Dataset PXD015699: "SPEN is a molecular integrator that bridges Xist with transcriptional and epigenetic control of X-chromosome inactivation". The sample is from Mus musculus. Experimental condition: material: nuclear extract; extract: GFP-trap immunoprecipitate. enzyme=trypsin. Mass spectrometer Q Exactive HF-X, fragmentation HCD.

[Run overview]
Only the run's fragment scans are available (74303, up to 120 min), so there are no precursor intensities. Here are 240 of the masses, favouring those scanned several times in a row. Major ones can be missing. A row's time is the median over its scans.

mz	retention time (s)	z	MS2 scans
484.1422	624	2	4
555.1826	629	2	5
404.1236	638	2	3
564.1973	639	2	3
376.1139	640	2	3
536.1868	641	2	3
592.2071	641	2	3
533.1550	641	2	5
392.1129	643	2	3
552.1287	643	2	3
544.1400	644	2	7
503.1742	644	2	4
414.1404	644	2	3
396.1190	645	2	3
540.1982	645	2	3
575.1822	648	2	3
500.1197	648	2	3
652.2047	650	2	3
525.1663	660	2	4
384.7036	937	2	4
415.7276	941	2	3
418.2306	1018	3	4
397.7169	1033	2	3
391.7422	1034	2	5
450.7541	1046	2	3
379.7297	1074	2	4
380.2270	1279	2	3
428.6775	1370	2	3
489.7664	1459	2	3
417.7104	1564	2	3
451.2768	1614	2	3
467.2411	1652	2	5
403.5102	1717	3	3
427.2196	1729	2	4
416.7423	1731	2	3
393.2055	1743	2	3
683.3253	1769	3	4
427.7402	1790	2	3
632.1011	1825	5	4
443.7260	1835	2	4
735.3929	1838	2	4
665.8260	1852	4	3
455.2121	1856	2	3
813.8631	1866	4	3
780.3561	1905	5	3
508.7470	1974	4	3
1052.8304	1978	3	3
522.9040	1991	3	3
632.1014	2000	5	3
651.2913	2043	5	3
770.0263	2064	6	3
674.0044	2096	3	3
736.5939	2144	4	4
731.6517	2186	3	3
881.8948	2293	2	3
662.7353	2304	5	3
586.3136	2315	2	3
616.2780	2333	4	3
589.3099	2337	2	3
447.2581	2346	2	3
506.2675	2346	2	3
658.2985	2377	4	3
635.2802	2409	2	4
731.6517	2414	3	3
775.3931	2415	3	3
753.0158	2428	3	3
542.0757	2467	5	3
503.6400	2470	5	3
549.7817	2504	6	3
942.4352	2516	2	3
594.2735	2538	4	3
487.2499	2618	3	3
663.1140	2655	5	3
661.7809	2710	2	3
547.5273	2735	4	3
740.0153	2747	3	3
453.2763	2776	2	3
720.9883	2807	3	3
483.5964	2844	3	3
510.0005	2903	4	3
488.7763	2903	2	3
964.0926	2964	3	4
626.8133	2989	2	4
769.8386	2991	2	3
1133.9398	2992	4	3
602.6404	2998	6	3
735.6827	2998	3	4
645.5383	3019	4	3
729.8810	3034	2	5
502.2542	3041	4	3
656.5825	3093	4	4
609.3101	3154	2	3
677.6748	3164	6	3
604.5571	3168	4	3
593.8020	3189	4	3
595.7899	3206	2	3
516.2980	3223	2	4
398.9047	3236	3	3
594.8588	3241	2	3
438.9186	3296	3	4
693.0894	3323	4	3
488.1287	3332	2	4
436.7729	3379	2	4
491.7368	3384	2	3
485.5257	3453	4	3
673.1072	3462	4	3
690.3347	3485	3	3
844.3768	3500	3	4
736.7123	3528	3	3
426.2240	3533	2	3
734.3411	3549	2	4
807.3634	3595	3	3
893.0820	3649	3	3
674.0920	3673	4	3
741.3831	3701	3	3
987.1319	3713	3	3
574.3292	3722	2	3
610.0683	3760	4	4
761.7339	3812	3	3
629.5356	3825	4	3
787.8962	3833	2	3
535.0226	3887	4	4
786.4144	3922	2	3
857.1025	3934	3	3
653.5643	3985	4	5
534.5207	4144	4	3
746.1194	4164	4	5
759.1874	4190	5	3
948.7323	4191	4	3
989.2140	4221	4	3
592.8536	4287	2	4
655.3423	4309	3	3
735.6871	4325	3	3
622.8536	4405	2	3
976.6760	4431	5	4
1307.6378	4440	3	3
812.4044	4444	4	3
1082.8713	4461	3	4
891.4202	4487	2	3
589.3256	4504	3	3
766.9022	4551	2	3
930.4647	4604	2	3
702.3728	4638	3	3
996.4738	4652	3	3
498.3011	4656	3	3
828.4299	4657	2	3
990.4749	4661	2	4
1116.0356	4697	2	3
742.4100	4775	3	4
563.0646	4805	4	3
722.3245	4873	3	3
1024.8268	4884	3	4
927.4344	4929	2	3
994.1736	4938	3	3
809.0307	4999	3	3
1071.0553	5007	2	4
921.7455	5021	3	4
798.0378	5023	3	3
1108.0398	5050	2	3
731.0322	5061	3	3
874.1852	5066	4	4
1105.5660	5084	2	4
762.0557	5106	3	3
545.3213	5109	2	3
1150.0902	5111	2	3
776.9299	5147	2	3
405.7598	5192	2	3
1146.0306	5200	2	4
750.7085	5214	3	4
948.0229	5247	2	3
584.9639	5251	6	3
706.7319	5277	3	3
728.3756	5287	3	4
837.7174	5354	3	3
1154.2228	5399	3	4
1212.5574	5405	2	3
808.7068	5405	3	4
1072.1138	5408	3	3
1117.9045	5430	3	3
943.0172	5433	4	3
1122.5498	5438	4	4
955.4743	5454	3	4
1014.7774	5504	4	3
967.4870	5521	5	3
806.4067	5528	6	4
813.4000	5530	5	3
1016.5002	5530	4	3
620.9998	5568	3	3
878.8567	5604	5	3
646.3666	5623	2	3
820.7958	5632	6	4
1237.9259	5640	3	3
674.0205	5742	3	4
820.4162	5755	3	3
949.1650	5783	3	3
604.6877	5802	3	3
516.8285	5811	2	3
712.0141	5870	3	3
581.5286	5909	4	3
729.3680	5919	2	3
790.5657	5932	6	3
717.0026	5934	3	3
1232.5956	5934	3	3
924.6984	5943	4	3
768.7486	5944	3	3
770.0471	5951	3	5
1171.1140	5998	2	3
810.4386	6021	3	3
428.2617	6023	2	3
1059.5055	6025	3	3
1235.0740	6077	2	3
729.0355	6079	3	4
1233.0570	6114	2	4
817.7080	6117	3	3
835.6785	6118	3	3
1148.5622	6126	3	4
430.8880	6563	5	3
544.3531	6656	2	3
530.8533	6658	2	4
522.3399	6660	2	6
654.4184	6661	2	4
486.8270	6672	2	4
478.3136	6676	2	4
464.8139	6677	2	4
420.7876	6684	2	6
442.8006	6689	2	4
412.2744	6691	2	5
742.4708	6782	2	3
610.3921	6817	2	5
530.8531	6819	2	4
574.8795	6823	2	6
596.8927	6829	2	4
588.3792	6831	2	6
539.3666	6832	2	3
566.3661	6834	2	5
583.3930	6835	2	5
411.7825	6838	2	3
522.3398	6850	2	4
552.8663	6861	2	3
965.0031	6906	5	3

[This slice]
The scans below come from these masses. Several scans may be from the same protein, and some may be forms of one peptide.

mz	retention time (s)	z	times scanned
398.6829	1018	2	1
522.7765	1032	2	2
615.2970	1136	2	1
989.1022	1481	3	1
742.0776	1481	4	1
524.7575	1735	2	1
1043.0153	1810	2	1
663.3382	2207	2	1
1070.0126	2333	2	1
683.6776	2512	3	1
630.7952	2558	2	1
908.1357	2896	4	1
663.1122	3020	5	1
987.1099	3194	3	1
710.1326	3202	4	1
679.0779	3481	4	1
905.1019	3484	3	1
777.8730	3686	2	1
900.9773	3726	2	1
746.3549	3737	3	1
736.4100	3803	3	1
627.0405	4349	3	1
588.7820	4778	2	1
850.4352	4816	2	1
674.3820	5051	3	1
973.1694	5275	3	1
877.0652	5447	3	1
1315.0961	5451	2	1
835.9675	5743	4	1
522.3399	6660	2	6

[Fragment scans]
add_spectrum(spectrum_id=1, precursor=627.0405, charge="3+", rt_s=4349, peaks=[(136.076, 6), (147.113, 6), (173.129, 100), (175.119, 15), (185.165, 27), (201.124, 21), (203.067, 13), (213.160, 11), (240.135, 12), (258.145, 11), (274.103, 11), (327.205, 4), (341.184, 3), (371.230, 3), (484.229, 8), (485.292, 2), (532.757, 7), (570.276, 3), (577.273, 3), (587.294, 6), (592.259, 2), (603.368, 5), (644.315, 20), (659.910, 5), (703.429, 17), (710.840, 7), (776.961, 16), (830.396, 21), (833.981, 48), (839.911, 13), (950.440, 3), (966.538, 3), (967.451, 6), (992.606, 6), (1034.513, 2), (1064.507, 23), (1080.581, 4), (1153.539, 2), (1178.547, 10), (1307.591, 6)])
Peptide call: VLNFSLGRPLPLHFLR
Assignment confidence: 0.90
Source protein: G2/mitotic-specific cyclin-B1 (Ccnb1, P24860)
Peaks accounted for: 175.119 y1, 992.606 y8, 603.368 y10++, 659.910 y11++, 703.429 y12++, 776.961 y13++, 833.981 y14++, 213.160 b2, 327.205 b3, 185.165 a2
Apparently also in the isolation window: SIGSLLENPHWGPWER/3 at m/z 626.65, with 201.124 b2, 258.145 b3, 587.294 y4, 644.315 y5, 830.396 y6, 967.451 y7, 1064.507 y8, 1178.547 y9, 1307.591 y10

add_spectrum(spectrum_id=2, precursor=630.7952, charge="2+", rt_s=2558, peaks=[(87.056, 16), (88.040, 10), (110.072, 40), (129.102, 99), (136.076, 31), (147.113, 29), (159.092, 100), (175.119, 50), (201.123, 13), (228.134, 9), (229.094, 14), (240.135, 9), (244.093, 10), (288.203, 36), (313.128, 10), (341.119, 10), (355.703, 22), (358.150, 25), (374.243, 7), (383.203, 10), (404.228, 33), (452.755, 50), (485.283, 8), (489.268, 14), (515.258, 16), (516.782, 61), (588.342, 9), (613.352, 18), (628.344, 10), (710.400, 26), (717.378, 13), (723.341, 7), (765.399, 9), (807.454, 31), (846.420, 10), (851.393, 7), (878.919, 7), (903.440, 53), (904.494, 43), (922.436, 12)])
Peptide call: NGWGEEVDQVK
Assignment confidence: 0.99
Source protein: Trinucleotide repeat-containing gene 6B protein (Tnrc6b, Q8BKI2)
Peaks accounted for: 147.113 y1, 374.243 y3, 489.268 y4, 588.342 y5, 717.378 y6, 846.420 y7, 903.440 y8, 358.150 b3, 129.102 y1-H2O, 341.119 b3-NH3, 87.056 a1, 88.040 immonium D, 159.092 immonium W

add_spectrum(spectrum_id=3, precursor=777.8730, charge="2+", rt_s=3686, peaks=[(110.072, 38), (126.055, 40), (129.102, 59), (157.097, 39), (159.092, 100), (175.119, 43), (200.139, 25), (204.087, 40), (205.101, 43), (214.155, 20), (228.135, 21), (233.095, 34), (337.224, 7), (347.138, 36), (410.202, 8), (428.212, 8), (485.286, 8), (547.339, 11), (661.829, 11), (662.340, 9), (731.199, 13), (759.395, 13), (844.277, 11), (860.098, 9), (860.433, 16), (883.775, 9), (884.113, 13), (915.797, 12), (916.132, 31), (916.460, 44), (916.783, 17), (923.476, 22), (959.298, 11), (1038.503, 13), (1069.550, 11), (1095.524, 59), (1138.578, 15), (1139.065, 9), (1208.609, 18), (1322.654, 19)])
Peptide call: TMNLGDFNDIMRK
Assignment confidence: 0.99
Source protein: Trinucleotide repeat-containing gene 6B protein (Tnrc6b, Q8BKI2)
Peaks accounted for: 547.339 y4, 923.476 y7, 1038.503 y8, 1095.524 y9, 1208.609 y10, 1322.654 y11, 661.829 y11++, 233.095 b2, 347.138 b3, 129.102 y1-H2O, 205.101 a2

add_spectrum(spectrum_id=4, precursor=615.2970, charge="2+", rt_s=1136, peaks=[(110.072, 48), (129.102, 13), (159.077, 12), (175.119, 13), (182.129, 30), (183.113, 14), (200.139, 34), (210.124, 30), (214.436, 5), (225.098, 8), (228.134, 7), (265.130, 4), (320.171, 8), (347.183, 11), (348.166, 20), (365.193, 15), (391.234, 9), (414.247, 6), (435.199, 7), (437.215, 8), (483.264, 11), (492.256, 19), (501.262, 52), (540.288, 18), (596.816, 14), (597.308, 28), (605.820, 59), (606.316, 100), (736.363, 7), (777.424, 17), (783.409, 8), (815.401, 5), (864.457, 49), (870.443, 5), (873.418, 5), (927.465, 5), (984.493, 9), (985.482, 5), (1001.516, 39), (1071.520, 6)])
Peptide call: SASGGSTAAGPGPGR
Assignment confidence: 0.90
Source protein: DNA mismatch repair protein Msh3 (Msh3, P13705)
Peaks accounted for: 175.119 y1, 483.264 y5, 540.288 y6, 783.409 y9, 870.443 y10, 927.465 y11, 984.493 y12, 1071.520 y13, 159.077 b2

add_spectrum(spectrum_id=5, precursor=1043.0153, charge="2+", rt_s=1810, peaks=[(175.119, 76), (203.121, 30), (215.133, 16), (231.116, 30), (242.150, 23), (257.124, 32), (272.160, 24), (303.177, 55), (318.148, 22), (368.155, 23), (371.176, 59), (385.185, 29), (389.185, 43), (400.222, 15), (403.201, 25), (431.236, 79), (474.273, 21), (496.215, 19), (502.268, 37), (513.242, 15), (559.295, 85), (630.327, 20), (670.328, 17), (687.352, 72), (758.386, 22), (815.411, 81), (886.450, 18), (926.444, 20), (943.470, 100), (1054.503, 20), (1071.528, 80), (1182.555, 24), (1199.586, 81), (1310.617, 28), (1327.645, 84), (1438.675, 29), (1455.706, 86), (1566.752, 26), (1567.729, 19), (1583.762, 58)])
Peptide call: MVSALQQQQQQQQQQQR
Assignment confidence: 0.99
Source protein: Trinucleotide repeat-containing gene 6B protein (Tnrc6b, Q8BKI2)
Peaks accounted for: 175.119 y1, 303.177 y2, 431.236 y3, 559.295 y4, 687.352 y5, 815.411 y6, 943.470 y7, 1071.528 y8, 1199.586 y9, 1327.645 y10, 1455.706 y11, 1583.762 y12, 231.116 b2, 318.148 b3, 389.185 b4, 502.268 b5, 630.327 b6, 758.386 b7, 886.450 b8, 670.328 y5-NH3, 926.444 y7-NH3, 1054.503 y8-NH3, 1182.555 y9-NH3, 1310.617 y10-NH3, 1438.675 y11-NH3, 371.176 b4-H2O, 203.121 a2, 474.273 a5, 242.150 internal-LQ, 257.124 internal-QQ, 272.160 internal-SAL, 385.185 internal-QQQ, 400.222 internal-SALQ, 513.242 internal-QQQQ

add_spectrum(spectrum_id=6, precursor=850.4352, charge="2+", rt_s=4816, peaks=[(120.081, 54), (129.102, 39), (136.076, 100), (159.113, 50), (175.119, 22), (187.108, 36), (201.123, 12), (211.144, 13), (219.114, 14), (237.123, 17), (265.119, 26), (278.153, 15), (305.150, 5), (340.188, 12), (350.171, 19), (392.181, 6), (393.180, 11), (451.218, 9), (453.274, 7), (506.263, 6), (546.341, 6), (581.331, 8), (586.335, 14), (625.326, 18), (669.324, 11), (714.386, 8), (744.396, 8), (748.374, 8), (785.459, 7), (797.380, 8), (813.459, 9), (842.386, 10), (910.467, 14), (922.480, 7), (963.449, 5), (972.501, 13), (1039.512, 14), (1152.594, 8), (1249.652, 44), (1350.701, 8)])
Peptide call: SVYTPLELQYLDMK
Assignment confidence: 0.99
Source protein: DNA mismatch repair protein Msh3 (Msh3, P13705)
Peaks accounted for: 278.153 y2, 393.180 y3, 506.263 y4, 669.324 y5, 797.380 y6, 910.467 y7, 1039.512 y8, 1152.594 y9, 1249.652 y10, 625.326 y10++, 1350.701 y11, 187.108 b2, 350.171 b3, 451.218 b4, 129.102 y1-H2O, 748.374 y12-H2O++, 159.113 a2, 211.144 internal-PL, 237.123 internal-YT-CO, 265.119 internal-YT, 340.188 internal-PLE, 392.181 internal-YLD, 581.331 internal-PLELQ, 744.396 internal-PLELQY, 136.076 immonium Y

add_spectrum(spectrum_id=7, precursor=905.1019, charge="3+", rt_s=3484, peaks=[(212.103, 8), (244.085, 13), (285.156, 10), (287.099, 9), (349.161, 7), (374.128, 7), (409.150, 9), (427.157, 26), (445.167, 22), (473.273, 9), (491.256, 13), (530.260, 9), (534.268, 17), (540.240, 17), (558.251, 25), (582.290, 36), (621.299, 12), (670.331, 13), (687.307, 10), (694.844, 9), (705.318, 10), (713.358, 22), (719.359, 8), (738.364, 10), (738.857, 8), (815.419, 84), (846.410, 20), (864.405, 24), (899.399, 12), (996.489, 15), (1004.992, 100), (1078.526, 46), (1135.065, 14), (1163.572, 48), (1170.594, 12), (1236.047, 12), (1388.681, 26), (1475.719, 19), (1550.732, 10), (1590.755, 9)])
Peptide call: DGGGSALFPALHDSPGAPGGHPLNGQMR
Assignment confidence: 0.90
Source protein: Zinc finger protein ZIC 5 (Zic5, Q7TQ40)
Peaks accounted for: 815.419 y7, 1163.572 y11, 582.290 y11++, 1388.681 y14, 694.844 y14++, 1475.719 y15, 738.364 y15++, 1590.755 y16, 864.405 y17++, 1004.992 y20++, 1078.526 y21++, 1135.065 y22++, 1170.594 y23++, 287.099 b4, 374.128 b5, 445.167 b6, 558.251 b7, 705.318 b8, 1550.732 b17, 996.489 y20-NH3++, 427.157 b6-H2O, 540.240 b7-H2O, 687.307 b8-H2O, 530.260 a7, 212.103 internal-PGG, 285.156 internal-LNG, 349.161 internal-PGGH, 534.268 internal-PALHD, 621.299 internal-PALHDS

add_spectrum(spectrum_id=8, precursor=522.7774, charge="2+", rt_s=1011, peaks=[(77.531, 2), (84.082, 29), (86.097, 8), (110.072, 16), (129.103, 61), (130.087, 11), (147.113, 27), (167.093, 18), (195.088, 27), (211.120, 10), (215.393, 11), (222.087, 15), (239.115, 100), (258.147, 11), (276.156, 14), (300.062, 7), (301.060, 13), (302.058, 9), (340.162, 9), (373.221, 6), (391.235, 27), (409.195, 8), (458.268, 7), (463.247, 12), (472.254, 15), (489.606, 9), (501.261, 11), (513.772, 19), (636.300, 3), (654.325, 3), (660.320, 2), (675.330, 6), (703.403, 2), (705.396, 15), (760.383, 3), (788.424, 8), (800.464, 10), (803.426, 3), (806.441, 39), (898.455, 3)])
Peptide call: THTGEKPFK
Assignment confidence: 0.99
Source protein: Zinc finger protein ZIC 5 (Zic5, Q7TQ40) (or a close relative)
Peaks accounted for: 147.113 y1, 391.235 y3, 705.396 y6, 806.441 y7, 472.254 y8++, 239.115 b2, 340.162 b3, 654.325 b6, 129.103 y1-H2O, 130.087 y1-NH3, 373.221 y3-H2O, 463.247 y8-H2O++, 211.120 a2, 513.772 precursor-H2O++, 258.147 internal-EK, 84.082 immonium K-NH3, 110.072 immonium H

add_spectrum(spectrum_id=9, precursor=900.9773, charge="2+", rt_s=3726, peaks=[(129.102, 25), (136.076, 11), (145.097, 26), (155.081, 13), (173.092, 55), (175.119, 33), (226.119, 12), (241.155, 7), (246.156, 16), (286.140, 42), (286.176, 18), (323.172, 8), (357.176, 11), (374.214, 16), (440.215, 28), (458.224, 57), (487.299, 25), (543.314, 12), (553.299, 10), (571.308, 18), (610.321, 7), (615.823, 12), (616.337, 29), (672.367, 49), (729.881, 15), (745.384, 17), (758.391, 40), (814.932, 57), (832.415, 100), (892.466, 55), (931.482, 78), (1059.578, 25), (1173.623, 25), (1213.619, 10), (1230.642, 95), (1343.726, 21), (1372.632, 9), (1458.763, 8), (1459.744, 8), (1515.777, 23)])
Peptide call: TALGDIGNKVSEELQAR
Assignment confidence: 0.99
Source protein: G2/mitotic-specific cyclin-B1 (Ccnb1, P24860)
Peaks accounted for: 175.119 y1, 246.156 y2, 374.214 y3, 487.299 y4, 616.337 y5, 745.384 y6, 832.415 y7, 931.482 y8, 1059.578 y9, 1173.623 y10, 1230.642 y11, 615.823 y11++, 1343.726 y12, 672.367 y12++, 1458.763 y13, 729.881 y13++, 1515.777 y14, 758.391 y14++, 814.932 y15++, 173.092 b2, 286.176 b3, 458.224 b5, 571.308 b6, 1213.619 y11-NH3, 155.081 b2-H2O, 440.215 b5-H2O, 553.299 b6-H2O, 610.321 b7-H2O, 145.097 a2, 543.314 a6, 892.466 precursor-NH3++, 286.140 internal-LGD, 357.176 internal-ALGD

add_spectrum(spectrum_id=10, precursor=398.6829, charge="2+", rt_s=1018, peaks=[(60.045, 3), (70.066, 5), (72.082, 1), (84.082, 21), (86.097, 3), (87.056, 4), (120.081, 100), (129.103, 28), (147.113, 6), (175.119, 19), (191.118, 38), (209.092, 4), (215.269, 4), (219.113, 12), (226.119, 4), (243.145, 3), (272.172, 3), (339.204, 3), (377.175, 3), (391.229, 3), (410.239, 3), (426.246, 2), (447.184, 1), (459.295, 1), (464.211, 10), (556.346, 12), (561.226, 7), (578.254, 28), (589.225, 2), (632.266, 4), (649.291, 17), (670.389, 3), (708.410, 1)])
Peptide call: FANSSDR
Assignment confidence: 0.99
Source protein: Zinc finger protein ZIC 5 (Zic5, Q7TQ40) (or a close relative)
Peaks accounted for: 175.119 y1, 377.175 y3, 464.211 y4, 578.254 y5, 649.291 y6, 219.113 b2, 447.184 y4-NH3, 561.226 y5-NH3, 632.266 y6-NH3, 191.118 a2, 60.045 immonium S, 87.056 immonium N, 120.081 immonium F

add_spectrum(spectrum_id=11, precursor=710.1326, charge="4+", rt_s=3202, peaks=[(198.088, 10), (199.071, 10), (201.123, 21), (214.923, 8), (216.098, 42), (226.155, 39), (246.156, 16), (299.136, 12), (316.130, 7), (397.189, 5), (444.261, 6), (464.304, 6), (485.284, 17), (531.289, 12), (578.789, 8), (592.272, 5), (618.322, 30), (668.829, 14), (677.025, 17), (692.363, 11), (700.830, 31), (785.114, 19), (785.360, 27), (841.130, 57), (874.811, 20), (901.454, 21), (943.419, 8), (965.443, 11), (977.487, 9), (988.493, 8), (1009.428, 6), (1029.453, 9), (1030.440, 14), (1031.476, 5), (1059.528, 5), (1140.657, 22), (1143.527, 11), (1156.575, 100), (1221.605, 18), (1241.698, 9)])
Peptide call: NTTPLPRPPPGLTNPKPASPWSSTAPR
Assignment confidence: 0.90
Source protein: a variant or close relative of Trinucleotide repeat-containing gene 6B protein (Tnrc6b, Q8BKI2)
Peaks accounted for: 444.261 y4, 531.289 y5, 618.322 y6, 901.454 y8, 988.493 y9, 1059.528 y10, 1156.575 y11, 578.789 y11++, 841.130 y24+++, 874.811 y25+++, 216.098 b2, 1241.698 b12, 198.088 b2-H2O, 199.071 b2-NH3, 299.136 b3-H2O, 226.155 internal-PK

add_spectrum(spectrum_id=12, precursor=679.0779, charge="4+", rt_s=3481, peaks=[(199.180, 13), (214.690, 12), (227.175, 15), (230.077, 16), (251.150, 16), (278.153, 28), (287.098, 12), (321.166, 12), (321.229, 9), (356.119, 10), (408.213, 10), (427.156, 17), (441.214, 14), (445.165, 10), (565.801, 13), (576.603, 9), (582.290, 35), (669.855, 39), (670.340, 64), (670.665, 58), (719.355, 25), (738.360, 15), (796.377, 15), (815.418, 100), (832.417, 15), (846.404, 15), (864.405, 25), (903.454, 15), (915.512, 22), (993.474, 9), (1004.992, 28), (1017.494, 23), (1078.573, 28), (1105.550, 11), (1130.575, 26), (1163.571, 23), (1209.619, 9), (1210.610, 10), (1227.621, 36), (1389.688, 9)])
Same neutral mass as scan 7, at another charge and at about the same time. Recurring here: scan 7's b4, b6, y7, y11, y11++, y15++, y17++ and y20++.
Peptide call: DGGGSALFPALHDSPGAPGGHPLNGQMR
Assignment confidence: 0.90
Source protein: Zinc finger protein ZIC 5 (Zic5, Q7TQ40)
Peaks accounted for: 815.418 y7, 408.213 y7++, 1163.571 y11, 582.290 y11++, 738.360 y15++, 864.405 y17++, 576.603 y17+++, 1004.992 y20++, 719.355 y21+++, 230.077 b3, 287.098 b4, 445.165 b6, 356.119 b5-H2O, 427.156 b6-H2O, 1105.550 b12-H2O, 251.150 internal-LH
Apparently also in the isolation window: KPLNAFMLYMK/2 at m/z 678.36, with 278.153 y2, 441.214 y3, 915.512 b8, 1017.494 y8, 1078.573 b9, 1130.575 y9, 1209.619 b10, 1227.621 y10

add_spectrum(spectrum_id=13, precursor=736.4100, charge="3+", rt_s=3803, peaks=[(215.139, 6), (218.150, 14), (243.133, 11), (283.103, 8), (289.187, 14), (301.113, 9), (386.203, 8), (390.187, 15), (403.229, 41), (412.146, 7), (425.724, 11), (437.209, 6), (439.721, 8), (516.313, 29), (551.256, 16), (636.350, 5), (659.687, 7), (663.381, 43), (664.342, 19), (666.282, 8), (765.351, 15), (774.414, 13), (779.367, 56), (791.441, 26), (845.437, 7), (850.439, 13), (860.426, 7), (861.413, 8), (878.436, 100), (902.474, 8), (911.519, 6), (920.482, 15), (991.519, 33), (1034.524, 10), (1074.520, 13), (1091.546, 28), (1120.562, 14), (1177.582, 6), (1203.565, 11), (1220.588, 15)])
Peptide call: unknown

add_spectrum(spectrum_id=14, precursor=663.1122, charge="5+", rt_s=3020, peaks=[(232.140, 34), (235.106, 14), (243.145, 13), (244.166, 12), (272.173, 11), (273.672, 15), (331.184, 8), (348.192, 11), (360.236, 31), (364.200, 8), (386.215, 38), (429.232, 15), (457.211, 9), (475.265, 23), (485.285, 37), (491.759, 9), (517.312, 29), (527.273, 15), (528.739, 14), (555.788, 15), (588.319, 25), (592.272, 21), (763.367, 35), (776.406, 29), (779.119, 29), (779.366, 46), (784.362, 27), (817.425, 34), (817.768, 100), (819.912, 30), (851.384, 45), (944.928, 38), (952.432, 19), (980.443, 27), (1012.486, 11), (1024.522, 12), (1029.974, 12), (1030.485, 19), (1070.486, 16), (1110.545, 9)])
Peptide call: no reliable match

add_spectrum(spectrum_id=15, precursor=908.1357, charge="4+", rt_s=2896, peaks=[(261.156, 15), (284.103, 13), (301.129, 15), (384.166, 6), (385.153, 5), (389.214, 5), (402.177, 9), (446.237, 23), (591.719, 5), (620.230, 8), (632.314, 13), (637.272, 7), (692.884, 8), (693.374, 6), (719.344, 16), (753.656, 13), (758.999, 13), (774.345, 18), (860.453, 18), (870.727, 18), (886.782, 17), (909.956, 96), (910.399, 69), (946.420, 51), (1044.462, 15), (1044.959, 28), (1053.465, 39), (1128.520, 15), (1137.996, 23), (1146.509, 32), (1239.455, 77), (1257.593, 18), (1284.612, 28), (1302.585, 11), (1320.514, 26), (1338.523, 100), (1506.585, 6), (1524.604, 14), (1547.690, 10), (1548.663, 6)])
Peptide call: HPSWEEEDDGGVWNTAGSQGSTSSHNSASWGQGGK
Assignment confidence: 0.90
Source protein: Trinucleotide repeat-containing gene 6B protein (Tnrc6b, Q8BKI2)
Peaks accounted for: 261.156 y3, 389.214 y4, 446.237 y5, 632.314 y6, 719.344 y7, 1128.520 y11, 1302.585 y13, 1547.690 y16, 774.345 y16++, 910.399 y19++, 1053.465 y22++, 1146.509 y23++, 637.272 b5, 591.719 b10++, 1239.455 b11, 620.230 b11++, 1338.523 b12, 1524.604 b13, 1044.462 y22-H2O++, 1044.959 y22-NH3++, 1137.996 y23-NH3++, 1320.514 b12-H2O, 1506.585 b13-H2O, 301.129 internal-WN, 384.166 internal-WNT-H2O, 402.177 internal-WNT

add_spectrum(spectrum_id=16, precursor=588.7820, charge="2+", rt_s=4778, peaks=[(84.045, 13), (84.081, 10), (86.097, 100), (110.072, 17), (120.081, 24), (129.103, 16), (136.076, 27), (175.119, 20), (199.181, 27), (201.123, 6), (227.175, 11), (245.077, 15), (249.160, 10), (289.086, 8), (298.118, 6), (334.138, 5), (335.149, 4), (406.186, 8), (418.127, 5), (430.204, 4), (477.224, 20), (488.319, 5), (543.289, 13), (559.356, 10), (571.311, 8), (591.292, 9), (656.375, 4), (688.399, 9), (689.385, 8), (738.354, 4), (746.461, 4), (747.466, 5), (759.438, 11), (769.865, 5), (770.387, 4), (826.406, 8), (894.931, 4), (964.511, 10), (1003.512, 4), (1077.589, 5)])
Peptide call: (+42.01)-MDEAEASLLR
Assignment confidence: 0.99
Source protein: E3 ubiquitin-protein ligase FANCL (Fancl, Q9CR14)
Peaks accounted for: 175.119 y1, 488.319 y4, 559.356 y5, 688.399 y6, 759.438 y7, 1003.512 y9, 289.086 b2, 418.127 b3, 84.045 immonium E-H2O, 86.097 immonium L/I
Apparently also in the isolation window: LIEALSHEAIVLAACGR/3 at m/z 589.33, with 227.175 b2, 335.149 y3, 406.186 y4, 477.224 y5, 964.511 b9, 1077.589 b10

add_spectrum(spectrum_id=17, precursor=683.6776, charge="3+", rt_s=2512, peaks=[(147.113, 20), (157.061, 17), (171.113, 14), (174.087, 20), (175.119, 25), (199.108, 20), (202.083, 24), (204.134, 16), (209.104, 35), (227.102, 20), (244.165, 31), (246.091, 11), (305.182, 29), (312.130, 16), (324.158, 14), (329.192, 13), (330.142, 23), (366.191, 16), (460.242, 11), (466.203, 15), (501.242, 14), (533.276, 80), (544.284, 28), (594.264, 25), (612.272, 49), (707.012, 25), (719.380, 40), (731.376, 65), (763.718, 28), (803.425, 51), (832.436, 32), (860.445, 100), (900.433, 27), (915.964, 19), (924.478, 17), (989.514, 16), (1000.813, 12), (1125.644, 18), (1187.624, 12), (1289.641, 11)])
Peptide call: NSQGGPAPREPNLPTPMTGK
Assignment confidence: 0.90
Source protein: Trinucleotide repeat-containing gene 6B protein (Tnrc6b, Q8BKI2)
Peaks accounted for: 147.113 y1, 204.134 y2, 305.182 y3, 533.276 y5, 731.376 y7, 366.191 y7++, 719.380 y13++, 803.425 y15++, 860.445 y17++, 924.478 y18++, 202.083 b2, 330.142 b3, 612.272 b7, 915.964 y18-NH3++, 312.130 b3-H2O, 594.264 b7-H2O, 174.087 a2, 171.113 internal-PT-CO, 199.108 internal-PT, 227.102 internal-EP

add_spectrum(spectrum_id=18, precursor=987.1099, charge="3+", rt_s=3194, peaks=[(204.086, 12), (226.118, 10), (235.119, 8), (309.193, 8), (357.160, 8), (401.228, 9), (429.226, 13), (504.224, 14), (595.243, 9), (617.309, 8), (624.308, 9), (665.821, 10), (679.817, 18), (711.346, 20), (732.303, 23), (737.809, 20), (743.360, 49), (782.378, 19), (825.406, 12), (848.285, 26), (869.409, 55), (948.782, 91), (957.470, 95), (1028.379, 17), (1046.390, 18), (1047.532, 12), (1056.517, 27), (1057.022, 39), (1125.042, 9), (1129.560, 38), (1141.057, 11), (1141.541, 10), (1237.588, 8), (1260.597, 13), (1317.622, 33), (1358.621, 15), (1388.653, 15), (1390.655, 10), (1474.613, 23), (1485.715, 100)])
Peptide call: SGSSS(+79.97)PQHPTPPPHPAGMFISASGTYAGR
Assignment confidence: 0.55
Not ruled out: SGS(+79.97)SSPQHPTPPPHPAGMFISASGTYAGR 0.15; SGSS(+79.97)SPQHPTPPPHPAGMFISASGTYAGR 0.15; S(+79.97)GSSSPQHPTPPPHPAGMFISASGTYAGR 0.10
Source protein: Zinc finger protein ZIC 5 (Zic5, Q7TQ40)
Peaks accounted for under the best match: 624.308 y6, 711.346 y7, 782.378 y8, 869.409 y9, 1129.560 y11, 1260.597 y12, 1317.622 y13, 1388.653 y14, 1485.715 y15, 743.360 y15++, 957.470 y19++, 1056.517 y21++, 1125.042 y22++, 1237.588 y24++, 848.285 b8, 1046.390 b10, 1474.613 b14, 737.809 b14++, 1028.379 b10-H2O, 226.118 internal-PQ, 235.119 internal-HP, 357.160 internal-PAGM, 429.226 internal-PPPH, 504.224 internal-PAGMF, 617.309 internal-PAGMFI, 1057.022 y21++ 13C

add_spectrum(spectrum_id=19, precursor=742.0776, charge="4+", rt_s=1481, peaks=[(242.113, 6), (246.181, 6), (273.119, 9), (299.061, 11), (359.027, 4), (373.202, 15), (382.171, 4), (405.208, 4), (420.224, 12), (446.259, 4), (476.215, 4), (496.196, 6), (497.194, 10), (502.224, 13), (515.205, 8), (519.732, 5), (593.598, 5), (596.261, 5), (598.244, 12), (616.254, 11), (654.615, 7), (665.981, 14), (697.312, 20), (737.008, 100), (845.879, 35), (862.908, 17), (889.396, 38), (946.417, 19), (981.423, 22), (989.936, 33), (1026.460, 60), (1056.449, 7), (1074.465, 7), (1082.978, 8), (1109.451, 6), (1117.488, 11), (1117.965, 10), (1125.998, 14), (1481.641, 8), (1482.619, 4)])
Peptide call: GPSGTDTVSGQSNSGNNGNNGKDREDSWK
Assignment confidence: 0.90
Source protein: Trinucleotide repeat-containing gene 6B protein (Tnrc6b, Q8BKI2)
Peaks accounted for: 420.224 y3, 845.879 y15++, 889.396 y16++, 946.417 y17++, 989.936 y18++, 1125.998 y21++, 242.113 b3, 515.205 b6, 616.254 b7, 1074.465 b12, 981.423 y18-NH3++, 1117.488 y21-NH3++, 382.171 b5-H2O, 497.194 b6-H2O, 598.244 b7-H2O, 697.312 b8-H2O, 1056.449 b12-H2O, 273.119 internal-SGQ

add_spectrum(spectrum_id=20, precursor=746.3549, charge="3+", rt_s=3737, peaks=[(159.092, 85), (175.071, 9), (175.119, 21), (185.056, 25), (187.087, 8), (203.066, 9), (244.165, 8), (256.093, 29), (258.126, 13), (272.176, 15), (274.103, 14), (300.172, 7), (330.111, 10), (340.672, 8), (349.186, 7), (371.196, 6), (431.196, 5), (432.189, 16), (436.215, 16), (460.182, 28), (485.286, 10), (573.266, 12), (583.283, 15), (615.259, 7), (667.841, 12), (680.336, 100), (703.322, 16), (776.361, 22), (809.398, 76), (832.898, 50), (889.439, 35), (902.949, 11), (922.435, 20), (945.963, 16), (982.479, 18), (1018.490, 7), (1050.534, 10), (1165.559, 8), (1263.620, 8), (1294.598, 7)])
Peptide call: DSAWILEQEDKNQPFSSSR
Assignment confidence: 0.99
Source protein: Poly(A) RNA polymerase, mitochondrial (Mtpap, Q9D0D3)
Peaks accounted for: 175.119 y1, 349.186 y3, 436.215 y4, 583.283 y5, 680.336 y6, 340.672 y6++, 922.435 y8, 1050.534 y9, 1165.559 y10, 1294.598 y11, 776.361 y13++, 832.898 y14++, 889.439 y15++, 982.479 y16++, 203.066 b2, 274.103 b3, 460.182 b4, 573.266 b5, 703.322 y12-NH3++, 185.056 b2-H2O, 256.093 b3-H2O, 175.071 a2, 432.189 a4, 272.176 internal-WI-CO, 300.172 internal-WI, 159.092 immonium W

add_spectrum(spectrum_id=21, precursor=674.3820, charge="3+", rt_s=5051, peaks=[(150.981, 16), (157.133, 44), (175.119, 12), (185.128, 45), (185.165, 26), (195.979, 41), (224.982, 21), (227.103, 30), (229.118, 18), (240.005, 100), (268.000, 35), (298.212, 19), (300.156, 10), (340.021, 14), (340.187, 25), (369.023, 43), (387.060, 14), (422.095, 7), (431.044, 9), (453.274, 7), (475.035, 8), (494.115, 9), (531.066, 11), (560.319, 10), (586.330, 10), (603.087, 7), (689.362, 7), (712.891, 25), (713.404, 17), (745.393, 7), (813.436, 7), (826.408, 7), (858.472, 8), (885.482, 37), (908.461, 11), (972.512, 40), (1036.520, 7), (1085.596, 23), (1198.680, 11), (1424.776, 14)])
Peptide call: ALIVEAPELLSPVEHYLK
Assignment confidence: 0.99
Source protein: a variant or close relative of DNA mismatch repair protein Msh3 (Msh3, P13705)
Peaks accounted for: 560.319 y4, 689.362 y5, 885.482 y7, 972.512 y8, 1085.596 y9, 1198.680 y10, 1424.776 y12, 712.891 y12++, 185.128 b2, 298.212 b3, 157.133 a2, 300.156 internal-VEA, 340.187 internal-PEL

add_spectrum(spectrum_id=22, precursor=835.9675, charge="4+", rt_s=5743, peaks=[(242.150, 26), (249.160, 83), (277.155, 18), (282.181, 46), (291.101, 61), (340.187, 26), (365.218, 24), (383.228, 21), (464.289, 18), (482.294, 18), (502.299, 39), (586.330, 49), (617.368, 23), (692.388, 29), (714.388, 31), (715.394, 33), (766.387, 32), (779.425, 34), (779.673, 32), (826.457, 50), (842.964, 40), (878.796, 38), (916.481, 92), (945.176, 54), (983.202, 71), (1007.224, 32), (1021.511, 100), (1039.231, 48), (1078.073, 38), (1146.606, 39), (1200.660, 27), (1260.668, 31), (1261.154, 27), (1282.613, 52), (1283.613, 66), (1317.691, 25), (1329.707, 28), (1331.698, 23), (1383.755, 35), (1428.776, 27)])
Peptide call: LLPALTVLDIHDNQLTSLPSAIRELDNLQK
Assignment confidence: 0.60
Source protein: Leucine-rich repeat-containing protein 40 (Lrrc40, Q9CRC8), if the peptide is right
Peaks accounted for: 502.299 y4, 1383.755 y12, 692.388 y12++, 842.964 y15++, 1078.073 y19++, 1146.606 y20++, 1260.668 y22++, 945.176 y25+++, 779.425 y28++++, 779.673 y28++++ 13C

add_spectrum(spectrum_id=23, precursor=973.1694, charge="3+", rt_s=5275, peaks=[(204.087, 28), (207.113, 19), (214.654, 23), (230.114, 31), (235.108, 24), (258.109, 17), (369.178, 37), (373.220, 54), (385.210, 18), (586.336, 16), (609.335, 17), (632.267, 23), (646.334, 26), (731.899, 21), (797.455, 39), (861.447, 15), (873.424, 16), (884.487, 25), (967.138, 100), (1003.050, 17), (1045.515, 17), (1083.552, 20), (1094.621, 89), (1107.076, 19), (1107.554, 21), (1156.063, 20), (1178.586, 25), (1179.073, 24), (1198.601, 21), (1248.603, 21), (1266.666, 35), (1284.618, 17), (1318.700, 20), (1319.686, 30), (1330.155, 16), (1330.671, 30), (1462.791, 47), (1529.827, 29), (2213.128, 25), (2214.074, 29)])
Peptide call: SPPPSPGALGYSSVGTPVGDPLSPVLDPTR
Assignment confidence: 0.90
Source protein: Zinc finger protein ZIC 5 (Zic5, Q7TQ40)
Peaks accounted for: 373.220 y3, 797.455 y7, 884.487 y8, 1094.621 y10, 1266.666 y12, 1462.791 y14, 731.899 y14++, 861.447 b10, 369.178 internal-PVGD

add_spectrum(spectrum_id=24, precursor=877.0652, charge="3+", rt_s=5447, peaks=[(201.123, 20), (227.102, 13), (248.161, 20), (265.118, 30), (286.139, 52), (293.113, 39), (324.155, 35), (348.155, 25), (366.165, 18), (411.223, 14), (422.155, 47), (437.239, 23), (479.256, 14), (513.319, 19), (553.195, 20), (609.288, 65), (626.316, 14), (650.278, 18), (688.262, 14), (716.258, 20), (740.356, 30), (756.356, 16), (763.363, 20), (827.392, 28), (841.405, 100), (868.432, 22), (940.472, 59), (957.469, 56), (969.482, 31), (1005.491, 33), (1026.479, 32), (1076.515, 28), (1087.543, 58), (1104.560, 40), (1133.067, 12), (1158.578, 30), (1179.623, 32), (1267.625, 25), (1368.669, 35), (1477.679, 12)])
Peptide call: YEEMYPPEIGDFAFVTNNTYTK
Assignment confidence: 0.99
Source protein: G2/mitotic-specific cyclin-B1 (Ccnb1, P24860)
Peaks accounted for: 248.161 y2, 411.223 y3, 626.316 y5, 740.356 y6, 841.405 y7, 940.472 y8, 1087.543 y9, 1158.578 y10, 957.469 y17++, 293.113 b2, 422.155 b3, 553.195 b4, 716.258 b5, 609.288 y5-NH3, 265.118 a2, 688.262 a5, 201.123 internal-VT, 227.102 internal-PE, 324.155 internal-PPE, 348.155 internal-TYT-H2O, 366.165 internal-TYT, 437.239 internal-PPEI
Apparently also in the isolation window: VGEVTYVELLMDAEGK/2 at m/z 876.94, with 286.139 b3, 650.278 y6, 763.363 y7, 1005.491 y9, 1104.560 y10, 1267.625 y11, 1368.669 y12

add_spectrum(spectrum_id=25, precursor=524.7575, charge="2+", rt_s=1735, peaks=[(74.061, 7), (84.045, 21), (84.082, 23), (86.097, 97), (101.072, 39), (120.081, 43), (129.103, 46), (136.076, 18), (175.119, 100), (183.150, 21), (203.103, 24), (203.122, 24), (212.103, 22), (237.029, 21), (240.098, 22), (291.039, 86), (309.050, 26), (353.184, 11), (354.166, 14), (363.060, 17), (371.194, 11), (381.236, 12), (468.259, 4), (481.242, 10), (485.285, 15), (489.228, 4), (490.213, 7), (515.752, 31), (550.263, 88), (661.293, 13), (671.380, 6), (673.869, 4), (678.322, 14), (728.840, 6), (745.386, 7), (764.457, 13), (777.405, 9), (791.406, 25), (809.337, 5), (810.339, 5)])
Peptide call: QELQPYDR
Assignment confidence: 0.99
Source protein: Transcription factor 7 (Tcf7, Q00417)
Peaks accounted for: 175.119 y1, 550.263 y4, 678.322 y5, 791.406 y6, 371.194 b3, 661.293 y5-NH3, 240.098 b2-H2O, 353.184 b3-H2O, 354.166 b3-NH3, 481.242 b4-H2O, 101.072 a1, 515.752 precursor-H2O++, 84.045 immonium E-H2O, 86.097 immonium L/I, 136.076 immonium Y

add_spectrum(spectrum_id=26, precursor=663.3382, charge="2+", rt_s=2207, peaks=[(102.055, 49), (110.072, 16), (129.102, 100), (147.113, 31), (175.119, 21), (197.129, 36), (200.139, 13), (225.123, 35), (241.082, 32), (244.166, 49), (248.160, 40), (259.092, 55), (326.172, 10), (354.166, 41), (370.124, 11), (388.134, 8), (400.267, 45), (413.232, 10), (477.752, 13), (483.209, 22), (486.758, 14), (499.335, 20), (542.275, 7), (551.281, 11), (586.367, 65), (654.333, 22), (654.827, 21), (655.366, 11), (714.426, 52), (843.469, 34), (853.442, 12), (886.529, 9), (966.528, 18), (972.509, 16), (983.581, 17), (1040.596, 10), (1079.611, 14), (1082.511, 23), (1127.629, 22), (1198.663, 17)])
Peptide call: (-17.03)-QLEEEQSVRPK
Assignment confidence: 0.99
Source protein: G2/mitotic-specific cyclin-B1 (Ccnb1, P24860)
Peaks accounted for: 147.113 y1, 244.166 y2, 400.267 y3, 499.335 y4, 586.367 y5, 714.426 y6, 843.469 y7, 972.509 y8, 486.758 y8++, 551.281 y9++, 225.123 b2, 354.166 b3, 483.209 b4, 1082.511 b9, 129.102 y1-H2O, 413.232 y7-H2O++, 477.752 y8-H2O++, 542.275 y9-H2O++, 197.129 a2, 326.172 a3, 654.333 precursor-H2O++, 654.827 precursor-NH3++, 241.082 internal-EE-H2O, 259.092 internal-EE, 370.124 internal-EEE-H2O, 388.134 internal-EEE, 102.055 immonium E

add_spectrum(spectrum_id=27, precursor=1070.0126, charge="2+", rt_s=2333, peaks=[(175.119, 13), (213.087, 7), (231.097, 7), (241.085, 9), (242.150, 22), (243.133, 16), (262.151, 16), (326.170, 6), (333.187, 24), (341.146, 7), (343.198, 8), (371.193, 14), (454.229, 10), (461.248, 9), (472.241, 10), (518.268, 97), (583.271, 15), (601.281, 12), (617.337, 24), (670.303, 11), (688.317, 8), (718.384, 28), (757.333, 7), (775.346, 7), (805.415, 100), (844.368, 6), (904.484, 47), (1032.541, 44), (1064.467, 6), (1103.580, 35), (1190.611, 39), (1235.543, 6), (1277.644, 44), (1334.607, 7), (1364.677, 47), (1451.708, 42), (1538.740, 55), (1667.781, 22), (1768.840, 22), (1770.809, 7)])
Peptide call: GALETESSSSSAQVSTVGQASR
Assignment confidence: 0.99
Source protein: Trinucleotide repeat-containing gene 6B protein (Tnrc6b, Q8BKI2)
Peaks accounted for: 175.119 y1, 262.151 y2, 333.187 y3, 461.248 y4, 518.268 y5, 617.337 y6, 718.384 y7, 805.415 y8, 904.484 y9, 1032.541 y10, 1103.580 y11, 1190.611 y12, 1277.644 y13, 1364.677 y14, 1451.708 y15, 1538.740 y16, 1667.781 y17, 1768.840 y18, 242.150 b3, 371.193 b4, 472.241 b5, 601.281 b6, 688.317 b7, 775.346 b8, 1235.543 b13, 1334.607 b14, 454.229 b5-H2O, 583.271 b6-H2O, 670.303 b7-H2O, 757.333 b8-H2O, 844.368 b9-H2O, 343.198 a4, 213.087 internal-ET-H2O, 231.097 internal-ET, 243.133 internal-LE

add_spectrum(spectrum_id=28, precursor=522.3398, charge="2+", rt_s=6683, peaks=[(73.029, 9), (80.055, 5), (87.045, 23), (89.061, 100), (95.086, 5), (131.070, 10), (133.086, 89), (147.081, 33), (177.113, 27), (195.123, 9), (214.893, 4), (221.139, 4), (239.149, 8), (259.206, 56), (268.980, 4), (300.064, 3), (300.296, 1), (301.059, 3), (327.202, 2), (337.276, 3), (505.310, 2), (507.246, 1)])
Peptide call: unknown

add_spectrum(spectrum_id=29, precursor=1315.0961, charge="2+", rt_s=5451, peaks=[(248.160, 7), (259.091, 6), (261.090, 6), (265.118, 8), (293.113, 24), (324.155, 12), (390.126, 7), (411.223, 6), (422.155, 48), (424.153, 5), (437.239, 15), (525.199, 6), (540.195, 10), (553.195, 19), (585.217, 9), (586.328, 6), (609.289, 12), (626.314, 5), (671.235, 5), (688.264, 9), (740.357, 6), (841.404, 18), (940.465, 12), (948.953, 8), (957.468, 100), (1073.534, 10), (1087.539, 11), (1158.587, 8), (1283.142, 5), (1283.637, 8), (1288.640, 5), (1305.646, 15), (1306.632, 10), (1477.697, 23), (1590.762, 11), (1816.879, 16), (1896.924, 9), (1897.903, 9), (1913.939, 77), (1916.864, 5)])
Same neutral mass as scan 24, at another charge and at about the same time. Recurring here: that scan's y3, y5, y6, y7, y8, y9, y10 and y17++.
Peptide call: YEEMYPPEIGDFAFVTNNTYTK
Assignment confidence: 0.99
Source protein: G2/mitotic-specific cyclin-B1 (Ccnb1, P24860)
Peaks accounted for: 248.160 y2, 411.223 y3, 626.314 y5, 740.357 y6, 841.404 y7, 940.465 y8, 1087.539 y9, 1158.587 y10, 1305.646 y11, 1477.697 y13, 1816.879 y16, 1913.939 y17, 957.468 y17++, 293.113 b2, 422.155 b3, 553.195 b4, 609.289 y5-NH3, 948.953 y17-NH3++, 265.118 a2, 525.199 a4, 259.091 internal-EE, 261.090 internal-EM, 324.155 internal-PPE, 424.153 internal-EMY, 437.239 internal-PPEI

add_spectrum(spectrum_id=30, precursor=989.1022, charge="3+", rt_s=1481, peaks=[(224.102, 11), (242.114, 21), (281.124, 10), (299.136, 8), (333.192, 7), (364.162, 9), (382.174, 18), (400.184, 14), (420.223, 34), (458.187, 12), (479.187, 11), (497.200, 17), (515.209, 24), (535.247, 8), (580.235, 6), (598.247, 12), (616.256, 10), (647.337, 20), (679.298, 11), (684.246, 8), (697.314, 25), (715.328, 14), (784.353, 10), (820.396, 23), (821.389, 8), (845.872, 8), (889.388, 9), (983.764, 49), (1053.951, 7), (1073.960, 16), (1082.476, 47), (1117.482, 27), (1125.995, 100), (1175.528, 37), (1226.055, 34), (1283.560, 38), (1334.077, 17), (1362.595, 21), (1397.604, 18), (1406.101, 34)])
Same neutral mass as scan 19, in a different charge state and at about the same time. Recurring here: scan 19's b3, b6, b7, y3, y15++, y16++ and y21++.
Peptide call: GPSGTDTVSGQSNSGNNGNNGKDREDSWK
Assignment confidence: 0.99
Source protein: Trinucleotide repeat-containing gene 6B protein (Tnrc6b, Q8BKI2)
Peaks accounted for: 333.192 y2, 420.223 y3, 535.247 y4, 820.396 y6, 845.872 y15++, 889.388 y16++, 1053.951 y19++, 1082.476 y20++, 1125.995 y21++, 1175.528 y22++, 1226.055 y23++, 1283.560 y24++, 1334.077 y25++, 1362.595 y26++, 1406.101 y27++, 242.114 b3, 299.136 b4, 400.184 b5, 515.209 b6, 616.256 b7, 715.328 b8, 1073.960 y20-NH3++, 1117.482 y21-NH3++, 1397.604 y27-NH3++, 224.102 b3-H2O, 281.124 b4-H2O, 382.174 b5-H2O, 497.200 b6-H2O, 598.247 b7-H2O, 697.314 b8-H2O, 784.353 b9-H2O, 458.187 internal-PSGTD

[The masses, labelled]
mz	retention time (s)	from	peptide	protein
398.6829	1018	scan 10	FANSSDR	Zic5 (or a close relative)
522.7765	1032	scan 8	THTGEKPFK	Zic5 (or a close relative)
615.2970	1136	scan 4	SASGGSTAAGPGPGR	Msh3
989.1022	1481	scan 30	GPSGTDTVSGQSNSGNNGNNGKDREDSWK	Tnrc6b
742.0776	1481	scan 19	GPSGTDTVSGQSNSGNNGNNGKDREDSWK	Tnrc6b
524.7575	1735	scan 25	QELQPYDR	Tcf7
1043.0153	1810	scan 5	MVSALQQQQQQQQQQQR	Tnrc6b
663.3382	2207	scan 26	(-17.03)-QLEEEQSVRPK	Ccnb1
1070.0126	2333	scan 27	GALETESSSSSAQVSTVGQASR	Tnrc6b
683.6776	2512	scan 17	NSQGGPAPREPNLPTPMTGK	Tnrc6b
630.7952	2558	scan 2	NGWGEEVDQVK	Tnrc6b
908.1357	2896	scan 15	HPSWEEEDDGGVWNTAGSQGSTSSHNSASWGQGGK	Tnrc6b
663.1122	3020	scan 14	no label	-
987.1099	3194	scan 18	SGSSS(+79.97)PQHPTPPPHPAGMFISASGTYAGR (site uncertain)	Zic5
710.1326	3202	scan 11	NTTPLPRPPPGLTNPKPASPWSSTAPR	a variant or close relative of Tnrc6b
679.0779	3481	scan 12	DGGGSALFPALHDSPGAPGGHPLNGQMR	Zic5
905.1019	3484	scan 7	DGGGSALFPALHDSPGAPGGHPLNGQMR	Zic5
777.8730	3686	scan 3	TMNLGDFNDIMRK	Tnrc6b
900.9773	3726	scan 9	TALGDIGNKVSEELQAR	Ccnb1
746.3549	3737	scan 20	DSAWILEQEDKNQPFSSSR	Mtpap
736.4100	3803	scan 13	no label	-
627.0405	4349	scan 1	VLNFSLGRPLPLHFLR	Ccnb1
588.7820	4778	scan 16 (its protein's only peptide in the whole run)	(+42.01)-MDEAEASLLR	Fancl (rests on one peptide)
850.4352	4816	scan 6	SVYTPLELQYLDMK	Msh3
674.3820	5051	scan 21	ALIVEAPELLSPVEHYLK	a variant or close relative of Msh3
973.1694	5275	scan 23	SPPPSPGALGYSSVGTPVGDPLSPVLDPTR	Zic5
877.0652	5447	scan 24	YEEMYPPEIGDFAFVTNNTYTK	Ccnb1
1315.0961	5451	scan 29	YEEMYPPEIGDFAFVTNNTYTK	Ccnb1
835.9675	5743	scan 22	LLPALTVLDIHDNQLTSLPSAIRELDNLQK (uncertain)	Lrrc40, if the peptide is right
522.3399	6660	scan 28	probably an ethoxylated polymer, in a series with steps of C2H4O	-

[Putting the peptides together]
- Scans 1, 9, 24, 26 and 29: 4 peptides of G2/mitotic-specific cyclin-B1 (Ccnb1, P24860). These scans cover residues 43-59, 177-187, 255-276 and 289-304 of its 430 residues.
- Scans 2, 3, 5, 11, 15, 17, 19, 27 and 30: 8 peptides of Trinucleotide repeat-containing gene 6B protein (Tnrc6b, Q8BKI2) or of its close relatives.
- Scans 4, 6 and 21: 3 peptides of DNA mismatch repair protein Msh3 (Msh3, P13705) or of its close relatives.
- Scans 7, 8, 10, 12, 18 and 23: 5 peptides of Zinc finger protein ZIC 5 (Zic5, Q7TQ40). These scans cover residues 200-256, 473-481, 491-497 and 537-566 of its 622 residues. 2 of the peptides could also come from a close relative.